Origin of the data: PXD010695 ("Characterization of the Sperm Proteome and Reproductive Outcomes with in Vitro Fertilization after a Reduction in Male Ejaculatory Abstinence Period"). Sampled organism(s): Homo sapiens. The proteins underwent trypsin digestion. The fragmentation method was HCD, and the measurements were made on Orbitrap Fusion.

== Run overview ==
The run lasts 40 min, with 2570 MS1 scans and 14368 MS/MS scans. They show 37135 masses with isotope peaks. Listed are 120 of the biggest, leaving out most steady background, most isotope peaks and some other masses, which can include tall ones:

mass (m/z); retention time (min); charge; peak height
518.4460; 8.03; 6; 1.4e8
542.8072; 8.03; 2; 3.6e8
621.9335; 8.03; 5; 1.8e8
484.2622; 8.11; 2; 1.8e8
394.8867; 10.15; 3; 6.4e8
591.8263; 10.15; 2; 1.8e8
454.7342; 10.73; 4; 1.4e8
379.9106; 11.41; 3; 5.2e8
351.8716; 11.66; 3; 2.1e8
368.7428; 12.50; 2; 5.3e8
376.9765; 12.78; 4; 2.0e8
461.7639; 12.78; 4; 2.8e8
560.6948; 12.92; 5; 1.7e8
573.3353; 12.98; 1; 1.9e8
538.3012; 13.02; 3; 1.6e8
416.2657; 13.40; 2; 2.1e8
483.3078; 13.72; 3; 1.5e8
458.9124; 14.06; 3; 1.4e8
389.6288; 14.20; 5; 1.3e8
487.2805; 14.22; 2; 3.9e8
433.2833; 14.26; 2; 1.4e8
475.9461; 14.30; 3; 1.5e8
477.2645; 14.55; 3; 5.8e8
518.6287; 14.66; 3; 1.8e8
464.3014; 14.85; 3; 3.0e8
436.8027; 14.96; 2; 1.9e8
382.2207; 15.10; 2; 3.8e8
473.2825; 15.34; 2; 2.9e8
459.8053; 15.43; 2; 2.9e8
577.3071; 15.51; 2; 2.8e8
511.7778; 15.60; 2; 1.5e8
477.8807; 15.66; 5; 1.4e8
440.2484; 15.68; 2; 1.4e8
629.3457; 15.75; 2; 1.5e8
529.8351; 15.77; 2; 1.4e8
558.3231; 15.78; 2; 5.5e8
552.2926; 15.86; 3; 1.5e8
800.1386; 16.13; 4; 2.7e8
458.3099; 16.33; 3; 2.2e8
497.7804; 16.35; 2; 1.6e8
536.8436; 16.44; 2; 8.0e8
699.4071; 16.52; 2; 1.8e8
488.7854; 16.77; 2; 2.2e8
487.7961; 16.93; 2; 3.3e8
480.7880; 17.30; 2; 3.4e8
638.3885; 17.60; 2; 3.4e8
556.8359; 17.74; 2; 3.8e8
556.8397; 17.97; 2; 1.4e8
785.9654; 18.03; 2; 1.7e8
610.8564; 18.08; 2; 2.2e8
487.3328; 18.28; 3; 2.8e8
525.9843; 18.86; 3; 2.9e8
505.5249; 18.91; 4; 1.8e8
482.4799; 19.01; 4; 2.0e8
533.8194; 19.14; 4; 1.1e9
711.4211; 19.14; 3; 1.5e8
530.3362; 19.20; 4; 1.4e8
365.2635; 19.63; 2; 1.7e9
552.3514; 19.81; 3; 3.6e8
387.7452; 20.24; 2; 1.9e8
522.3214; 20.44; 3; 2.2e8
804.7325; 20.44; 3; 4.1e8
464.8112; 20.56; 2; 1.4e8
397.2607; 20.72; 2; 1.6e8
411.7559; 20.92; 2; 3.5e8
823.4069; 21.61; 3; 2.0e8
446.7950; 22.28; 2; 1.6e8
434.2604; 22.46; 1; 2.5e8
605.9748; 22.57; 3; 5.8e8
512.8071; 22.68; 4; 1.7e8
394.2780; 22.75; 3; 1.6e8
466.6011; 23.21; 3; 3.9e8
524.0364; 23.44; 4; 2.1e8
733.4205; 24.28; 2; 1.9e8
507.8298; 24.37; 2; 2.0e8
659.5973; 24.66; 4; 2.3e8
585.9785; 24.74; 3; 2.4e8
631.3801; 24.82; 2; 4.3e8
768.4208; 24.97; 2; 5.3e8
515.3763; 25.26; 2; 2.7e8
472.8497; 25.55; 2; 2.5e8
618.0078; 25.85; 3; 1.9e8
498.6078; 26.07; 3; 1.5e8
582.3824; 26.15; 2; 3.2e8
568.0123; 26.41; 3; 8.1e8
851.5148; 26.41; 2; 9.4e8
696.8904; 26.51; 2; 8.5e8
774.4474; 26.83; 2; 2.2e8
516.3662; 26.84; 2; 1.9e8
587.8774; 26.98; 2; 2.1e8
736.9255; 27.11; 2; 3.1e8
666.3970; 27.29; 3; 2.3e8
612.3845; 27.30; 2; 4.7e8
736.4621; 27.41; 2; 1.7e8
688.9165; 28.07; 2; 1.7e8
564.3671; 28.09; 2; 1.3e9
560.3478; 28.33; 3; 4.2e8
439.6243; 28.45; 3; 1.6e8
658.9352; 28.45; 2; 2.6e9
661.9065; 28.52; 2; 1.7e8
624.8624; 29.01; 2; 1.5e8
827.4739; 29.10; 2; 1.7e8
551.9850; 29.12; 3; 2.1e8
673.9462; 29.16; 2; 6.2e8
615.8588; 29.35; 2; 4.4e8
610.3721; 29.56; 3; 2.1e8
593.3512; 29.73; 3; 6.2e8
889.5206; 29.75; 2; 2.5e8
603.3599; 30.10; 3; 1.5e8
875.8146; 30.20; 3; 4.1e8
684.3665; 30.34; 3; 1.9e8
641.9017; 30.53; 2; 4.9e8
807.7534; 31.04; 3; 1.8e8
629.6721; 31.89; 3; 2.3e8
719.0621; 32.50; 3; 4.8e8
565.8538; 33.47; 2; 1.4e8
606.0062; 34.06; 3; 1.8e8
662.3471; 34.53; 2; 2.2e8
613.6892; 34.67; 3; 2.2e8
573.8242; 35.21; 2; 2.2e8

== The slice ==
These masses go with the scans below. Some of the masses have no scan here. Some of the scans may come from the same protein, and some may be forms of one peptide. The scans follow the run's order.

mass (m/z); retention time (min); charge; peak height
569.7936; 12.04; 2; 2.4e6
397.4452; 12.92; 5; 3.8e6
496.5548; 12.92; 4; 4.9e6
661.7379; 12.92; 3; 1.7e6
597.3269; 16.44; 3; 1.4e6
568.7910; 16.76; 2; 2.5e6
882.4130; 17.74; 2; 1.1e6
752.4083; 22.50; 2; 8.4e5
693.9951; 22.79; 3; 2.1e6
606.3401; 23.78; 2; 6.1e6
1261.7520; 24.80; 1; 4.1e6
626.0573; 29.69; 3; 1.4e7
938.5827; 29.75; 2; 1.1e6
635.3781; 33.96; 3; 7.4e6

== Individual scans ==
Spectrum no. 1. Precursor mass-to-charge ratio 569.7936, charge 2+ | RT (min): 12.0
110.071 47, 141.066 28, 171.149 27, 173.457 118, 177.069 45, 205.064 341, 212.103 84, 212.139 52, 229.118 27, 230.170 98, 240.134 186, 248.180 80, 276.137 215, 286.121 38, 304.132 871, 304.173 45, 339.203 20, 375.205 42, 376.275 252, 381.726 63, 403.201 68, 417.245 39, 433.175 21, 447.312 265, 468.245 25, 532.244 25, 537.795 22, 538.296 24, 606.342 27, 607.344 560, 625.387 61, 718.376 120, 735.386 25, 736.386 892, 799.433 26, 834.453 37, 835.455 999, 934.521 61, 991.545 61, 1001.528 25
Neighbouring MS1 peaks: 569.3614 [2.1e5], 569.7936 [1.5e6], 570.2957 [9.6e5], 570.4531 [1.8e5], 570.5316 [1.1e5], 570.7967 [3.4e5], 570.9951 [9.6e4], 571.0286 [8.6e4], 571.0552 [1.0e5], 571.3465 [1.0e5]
Possible identities:
  M[+15.9949]GVVEC[+57.0215]AK[+229.1629]	99%
Interpreted peaks: 835.455: y5 | 736.386: y4 | 304.132: b3 | 607.344: y3 | 205.064: b2 | 447.312: y2 | 376.275: y1 | 276.137: a3 | 240.134: b3-CH4SO | 718.376: y4-H2O | 230.170: tag ion | 403.201: b4 | 991.545: y7 | 934.521: y6 | 177.069: a2 | 375.205: a4 | 286.121: b3-H2O | 141.066: b2-CH4SO | 229.118: internal-VE | 468.245: b5-CH4SO | 532.244: b5 | 538.296: parent-CH4SO++ iso1 | 537.795: parent-CH4SO++ | 339.203: b4-CH4SO

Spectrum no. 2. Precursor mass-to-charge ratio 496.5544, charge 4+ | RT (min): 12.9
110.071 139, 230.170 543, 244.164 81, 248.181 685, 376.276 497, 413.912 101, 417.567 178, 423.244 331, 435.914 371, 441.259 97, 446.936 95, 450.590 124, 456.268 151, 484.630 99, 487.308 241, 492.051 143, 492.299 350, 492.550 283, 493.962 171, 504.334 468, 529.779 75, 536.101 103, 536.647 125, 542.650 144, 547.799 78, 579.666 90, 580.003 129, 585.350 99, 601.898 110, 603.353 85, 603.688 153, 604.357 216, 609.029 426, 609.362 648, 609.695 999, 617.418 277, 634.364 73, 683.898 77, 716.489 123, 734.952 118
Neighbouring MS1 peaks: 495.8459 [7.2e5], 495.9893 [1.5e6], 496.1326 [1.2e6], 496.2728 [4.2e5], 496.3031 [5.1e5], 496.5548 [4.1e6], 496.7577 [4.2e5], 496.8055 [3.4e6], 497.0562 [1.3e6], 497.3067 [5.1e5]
Possible identities:
  [+229.1629]-REHEK[+229.1629]EVLQK[+229.1629]	99%
Interpreted peaks: 230.170: tag ion | 376.276: y1 | 504.334: y2 | 492.299: parent-NH3++++ | 423.244: b6+++ | 492.550: parent-NH3++++ iso1 | 617.418: y3 | 487.308: y2-NH3 | 493.962: b8+++ | 456.268: b7+++ | 492.051: parent-H2O++++ | 110.071: imm H | 536.647: b9+++ | 716.489: y4 | 734.952: y8++ | 601.898: y6++ | 683.898: b7++ | 634.364: b6++

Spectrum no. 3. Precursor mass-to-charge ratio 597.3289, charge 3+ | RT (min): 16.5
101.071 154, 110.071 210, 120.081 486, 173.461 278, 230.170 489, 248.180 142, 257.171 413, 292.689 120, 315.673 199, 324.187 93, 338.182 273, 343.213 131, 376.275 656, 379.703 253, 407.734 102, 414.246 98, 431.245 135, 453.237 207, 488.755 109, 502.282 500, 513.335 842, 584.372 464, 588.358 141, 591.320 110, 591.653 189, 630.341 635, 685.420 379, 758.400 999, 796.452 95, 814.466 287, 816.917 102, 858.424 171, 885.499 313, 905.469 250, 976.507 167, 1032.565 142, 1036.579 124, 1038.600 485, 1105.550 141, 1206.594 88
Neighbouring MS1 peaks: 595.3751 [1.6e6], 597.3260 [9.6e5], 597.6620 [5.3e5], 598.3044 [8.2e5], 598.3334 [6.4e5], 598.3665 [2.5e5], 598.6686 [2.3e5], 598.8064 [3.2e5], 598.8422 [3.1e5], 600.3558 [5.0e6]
Possible identities:
  [+229.1629]-NSAQQFAETAHK[+229.1629]	90%
Interpreted peaks: 758.400: b5 | 513.335: y2 | 376.275: y1 | 630.341: b4 | 502.282: b3 | 230.170: tag ion | 120.081: imm F | 584.372: y3 | 257.171: y2++ | 685.420: y4 | 885.499: y6 | 814.466: y5 | 905.469: b6 | 110.071: imm H | 591.653: parent-NH3+++ | 976.507: b7 | 101.071: imm Q | 1032.565: y7 | 1105.550: b8 | 431.245: b2 | 343.213: y4++ | 292.689: y3++ | 591.320: parent-H2O+++ | 407.734: y5++ | 796.452: y5-H2O | 1206.594: b9

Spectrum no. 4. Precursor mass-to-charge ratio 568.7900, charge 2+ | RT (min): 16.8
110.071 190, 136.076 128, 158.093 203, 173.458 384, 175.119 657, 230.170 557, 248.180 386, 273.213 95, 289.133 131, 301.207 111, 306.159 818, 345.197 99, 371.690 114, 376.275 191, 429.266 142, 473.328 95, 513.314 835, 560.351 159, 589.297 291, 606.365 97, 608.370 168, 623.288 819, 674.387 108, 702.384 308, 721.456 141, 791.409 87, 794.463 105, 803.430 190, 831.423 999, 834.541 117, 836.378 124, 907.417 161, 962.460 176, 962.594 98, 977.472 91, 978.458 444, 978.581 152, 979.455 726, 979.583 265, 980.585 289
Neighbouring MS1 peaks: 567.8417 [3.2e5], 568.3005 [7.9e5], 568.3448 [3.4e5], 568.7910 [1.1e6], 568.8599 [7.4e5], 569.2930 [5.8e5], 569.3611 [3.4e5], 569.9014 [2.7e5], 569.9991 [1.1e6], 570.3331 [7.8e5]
Possible identities:
  [+229.1629]-AQC[+57.0215]LEMR	99%
Interpreted peaks: 831.423: b5 | 306.159: y2 | 175.119: y1 | 230.170: tag ion | 702.384: b4 | 589.297: b3 | 158.093: y1-NH3 | 803.430: a5 | 962.460: b6 | 429.266: b2 | 289.133: y2-NH3 | 836.378: y6 | 301.207: b1 | 674.387: a4 | 273.213: a1

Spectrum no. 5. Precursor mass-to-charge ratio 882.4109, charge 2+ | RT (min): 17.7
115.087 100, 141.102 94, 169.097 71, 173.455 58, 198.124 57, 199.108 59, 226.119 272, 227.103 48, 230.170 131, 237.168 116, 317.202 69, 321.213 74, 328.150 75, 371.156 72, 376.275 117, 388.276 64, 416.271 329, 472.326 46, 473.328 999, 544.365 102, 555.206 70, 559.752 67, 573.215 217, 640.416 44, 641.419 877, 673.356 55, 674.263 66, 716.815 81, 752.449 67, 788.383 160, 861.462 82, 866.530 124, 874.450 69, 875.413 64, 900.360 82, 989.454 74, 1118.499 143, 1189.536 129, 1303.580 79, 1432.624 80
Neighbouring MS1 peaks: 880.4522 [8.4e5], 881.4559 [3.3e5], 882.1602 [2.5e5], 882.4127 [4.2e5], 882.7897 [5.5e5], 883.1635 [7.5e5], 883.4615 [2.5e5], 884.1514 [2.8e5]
Possible identities: none found

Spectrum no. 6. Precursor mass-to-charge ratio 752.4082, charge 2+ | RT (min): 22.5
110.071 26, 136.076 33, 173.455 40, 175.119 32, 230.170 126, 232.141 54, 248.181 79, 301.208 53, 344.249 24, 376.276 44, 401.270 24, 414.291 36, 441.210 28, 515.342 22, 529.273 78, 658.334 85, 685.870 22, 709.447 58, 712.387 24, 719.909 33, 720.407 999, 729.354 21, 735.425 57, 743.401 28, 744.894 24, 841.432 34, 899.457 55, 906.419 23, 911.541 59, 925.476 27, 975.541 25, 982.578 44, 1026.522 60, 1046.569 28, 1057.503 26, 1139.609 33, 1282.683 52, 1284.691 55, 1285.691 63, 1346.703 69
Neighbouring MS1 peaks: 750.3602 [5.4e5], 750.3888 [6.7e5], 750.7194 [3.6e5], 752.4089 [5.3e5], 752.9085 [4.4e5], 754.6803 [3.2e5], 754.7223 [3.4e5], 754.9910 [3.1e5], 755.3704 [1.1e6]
Possible identities:
  [+229.1629]-ALTM[+15.9949]LAEAPEGR	90%
Interpreted peaks: 720.407: parent-CH4SO++ | 230.170: tag ion | 529.273: y5 | 1026.522: y10-CH4SO | 911.541: b7-CH4SO | 232.141: y2 | 301.208: b1 | 982.578: b8-CH4SO | 414.291: b2 | 1139.609: y11-CH4SO | 175.119: y1 | 1046.569: b8 | 743.401: parent-H2O++ | 441.210: y4-NH3 | 925.476: y9-CH4SO | 975.541: b7 | 515.342: b3 | 729.354: y7

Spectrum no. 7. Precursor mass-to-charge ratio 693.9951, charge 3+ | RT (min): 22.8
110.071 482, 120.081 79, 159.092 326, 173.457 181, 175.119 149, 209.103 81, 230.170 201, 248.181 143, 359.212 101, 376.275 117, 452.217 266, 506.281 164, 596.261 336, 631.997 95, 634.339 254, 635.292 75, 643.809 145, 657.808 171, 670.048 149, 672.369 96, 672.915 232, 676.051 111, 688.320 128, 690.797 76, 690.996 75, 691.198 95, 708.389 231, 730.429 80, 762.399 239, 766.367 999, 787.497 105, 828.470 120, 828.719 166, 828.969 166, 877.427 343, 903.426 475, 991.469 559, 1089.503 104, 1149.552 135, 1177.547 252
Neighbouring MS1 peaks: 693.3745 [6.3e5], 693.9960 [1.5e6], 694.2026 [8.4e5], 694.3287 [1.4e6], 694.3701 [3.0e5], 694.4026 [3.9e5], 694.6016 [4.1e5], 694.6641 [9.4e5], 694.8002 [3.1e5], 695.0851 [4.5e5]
Possible identities:
  [+229.1629]-EFQQN[+0.9840]NWHAVGC[+57.0215]GFR	85%
  [+229.1629]-EFQQNN[+0.9840]WHAVGC[+57.0215]GFR	10%
These differ only in where the modification sits.
Interpreted peaks for the first candidate: 766.367: y7 | 991.469: b6 | 110.071: imm H | 903.426: y8 | 877.427: b5 | 596.261: y5 | 159.092: imm W | 452.217: y8++ | 634.339: b3 | 1177.547: b7 | 762.399: b4 | 230.170: tag ion | 657.808: b8++ | 506.281: b2 | 175.119: y1 | 1149.552: a7 | 688.320: parent-NH3+++ | 1089.503: y9 | 359.212: b1 | 209.103: internal-HA | 120.081: imm F

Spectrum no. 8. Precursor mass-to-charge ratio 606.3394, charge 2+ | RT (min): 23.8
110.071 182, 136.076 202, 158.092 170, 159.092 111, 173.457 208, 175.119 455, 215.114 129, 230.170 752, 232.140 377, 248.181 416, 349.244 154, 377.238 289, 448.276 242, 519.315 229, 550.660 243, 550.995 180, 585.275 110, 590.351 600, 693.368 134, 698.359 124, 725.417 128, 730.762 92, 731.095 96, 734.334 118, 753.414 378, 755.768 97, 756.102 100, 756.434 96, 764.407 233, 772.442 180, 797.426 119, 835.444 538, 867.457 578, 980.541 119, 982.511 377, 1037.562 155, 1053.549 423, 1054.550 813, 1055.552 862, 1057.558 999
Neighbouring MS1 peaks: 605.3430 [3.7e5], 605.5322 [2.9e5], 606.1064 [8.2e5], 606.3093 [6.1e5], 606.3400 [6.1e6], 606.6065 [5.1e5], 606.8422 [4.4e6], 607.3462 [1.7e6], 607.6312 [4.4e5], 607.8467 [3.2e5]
Possible identities:
  [+229.1629]-FAAAYNLGR	99%
Interpreted peaks: 230.170: tag ion | 590.351: b4 | 867.457: b6 | 835.444: y8 | 175.119: y1 | 753.414: b5 | 232.140: y2 | 377.238: b1 | 448.276: b2 | 764.407: y7 | 519.315: b3 | 136.076: imm Y | 158.092: y1-NH3 | 1037.562: b8 | 349.244: a1 | 693.368: y6 | 215.114: y2-NH3 | 725.417: a5 | 980.541: b7
Probable co-eluting peptide: [+229.1629]-DC[+57.0215]GATWVVLGHSER, 3+, precursor 605.97. Ions: 585.275: y5 | 698.359: y6 | 734.334: b5 | 797.426: y7

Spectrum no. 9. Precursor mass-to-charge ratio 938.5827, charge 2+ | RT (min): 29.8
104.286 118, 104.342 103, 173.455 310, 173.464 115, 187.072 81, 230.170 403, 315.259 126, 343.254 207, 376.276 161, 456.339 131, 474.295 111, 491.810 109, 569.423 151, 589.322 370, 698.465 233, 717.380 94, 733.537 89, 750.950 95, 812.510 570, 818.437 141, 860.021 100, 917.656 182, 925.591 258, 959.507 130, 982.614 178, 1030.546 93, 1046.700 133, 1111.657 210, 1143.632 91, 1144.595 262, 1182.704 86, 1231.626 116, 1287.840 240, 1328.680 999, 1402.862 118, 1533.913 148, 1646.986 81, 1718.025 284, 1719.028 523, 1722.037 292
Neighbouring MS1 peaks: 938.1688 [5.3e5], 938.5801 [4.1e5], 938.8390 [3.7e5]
Possible identities:
  [+229.1629]-LMDQLEALK[+229.1629]K[+229.1629]	99%
Interpreted peaks: 230.170: tag ion | 589.322: b3 | 1287.840: y7 | 343.254: b1 | 917.656: y4 | 376.276: y1 | 1533.913: y9 | 1046.700: y5 | 959.507: b6 | 315.259: a1 | 1402.862: y8 | 474.295: b2 | 750.950: b9++ | 717.380: b4 | 1030.546: b7 | 1143.632: b8 | 733.537: y2
Probable co-eluting peptide: [+229.1629]-ILLENLGEASSQPSPTQSVQETVR, 3+, precursor 938.17. Ions: 456.339: b2 | 569.423: b3 | 698.465: b4 | 812.510: b5 | 818.437: y7 | 925.591: b6 | 982.614: b7 | 1111.657: b8 | 1144.595: y10 | 1231.626: y11 | 1328.680: y12

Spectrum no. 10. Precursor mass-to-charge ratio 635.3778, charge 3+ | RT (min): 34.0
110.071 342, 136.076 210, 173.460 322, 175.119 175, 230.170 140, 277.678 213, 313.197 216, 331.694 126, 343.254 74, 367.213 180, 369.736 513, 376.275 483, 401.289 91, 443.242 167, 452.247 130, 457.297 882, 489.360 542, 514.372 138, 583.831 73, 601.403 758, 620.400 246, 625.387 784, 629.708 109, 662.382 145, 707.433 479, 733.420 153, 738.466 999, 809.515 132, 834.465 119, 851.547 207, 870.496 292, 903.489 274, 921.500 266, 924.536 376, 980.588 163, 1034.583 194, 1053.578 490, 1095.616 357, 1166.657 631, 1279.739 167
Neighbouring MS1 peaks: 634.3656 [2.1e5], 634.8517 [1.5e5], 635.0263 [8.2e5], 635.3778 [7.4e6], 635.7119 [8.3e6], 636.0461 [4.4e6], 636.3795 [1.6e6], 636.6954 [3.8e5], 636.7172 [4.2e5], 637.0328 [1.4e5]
Possible identities:
  [+229.1629]-LNPALADELHSLLIR	99%
Interpreted peaks: 738.466: b5 | 457.297: b2 | 625.387: b4 | 601.403: y5 | 1166.657: b9 | 369.736: y6++ | 1053.578: b8 | 924.536: b7 | 1095.616: y9 | 110.071: imm H | 851.547: y7 | 175.119: y1 | 1279.739: y11 | 980.588: y8 | 230.170: tag ion | 514.372: y4 | 809.515: b6 | 629.708: parent-NH3+++ | 401.289: y3 | 343.254: b1 | 583.831: y10++

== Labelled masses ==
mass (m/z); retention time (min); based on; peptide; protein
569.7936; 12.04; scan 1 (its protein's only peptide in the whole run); M[+15.9949]GVVEC[+57.0215]AK[+229.1629]; PA2G4 (rests on one peptide)
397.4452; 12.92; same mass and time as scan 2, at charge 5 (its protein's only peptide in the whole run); [+229.1629]-REHEK[+229.1629]EVLQK[+229.1629]; STMN1 (rests on one peptide)
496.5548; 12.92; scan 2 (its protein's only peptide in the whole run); [+229.1629]-REHEK[+229.1629]EVLQK[+229.1629]; STMN1 (rests on one peptide)
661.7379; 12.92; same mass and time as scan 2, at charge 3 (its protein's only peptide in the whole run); [+229.1629]-REHEK[+229.1629]EVLQK[+229.1629]; STMN1 (rests on one peptide)
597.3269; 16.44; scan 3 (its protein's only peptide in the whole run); [+229.1629]-NSAQQFAETAHK[+229.1629]; STXBP6 (rests on one peptide)
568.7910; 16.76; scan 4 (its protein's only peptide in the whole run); [+229.1629]-AQC[+57.0215]LEMR; TTC21B (rests on one peptide)
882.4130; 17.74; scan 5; not assigned; -
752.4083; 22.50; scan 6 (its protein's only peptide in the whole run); [+229.1629]-ALTM[+15.9949]LAEAPEGR; RSPH14 (rests on one peptide)
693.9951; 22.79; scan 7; [+229.1629]-EFQQN[+0.9840]NWHAVGC[+57.0215]GFR (site uncertain); MAT2B
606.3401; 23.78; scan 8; [+229.1629]-FAAAYNLGR; LRP2BP
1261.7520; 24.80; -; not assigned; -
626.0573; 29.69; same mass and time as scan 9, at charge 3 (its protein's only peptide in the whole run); [+229.1629]-LMDQLEALK[+229.1629]K[+229.1629]; VTA1 (rests on one peptide)
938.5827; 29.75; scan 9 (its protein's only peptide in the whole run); [+229.1629]-LMDQLEALK[+229.1629]K[+229.1629]; VTA1 (rests on one peptide)
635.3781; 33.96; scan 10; [+229.1629]-LNPALADELHSLLIR; LRP2BP

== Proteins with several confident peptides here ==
- Scans 8 and 10: 2 peptides of LRP2-binding protein (LRP2BP, Q9P2M1). These scans cover residues 133-141 and 330-344 of its 347 residues.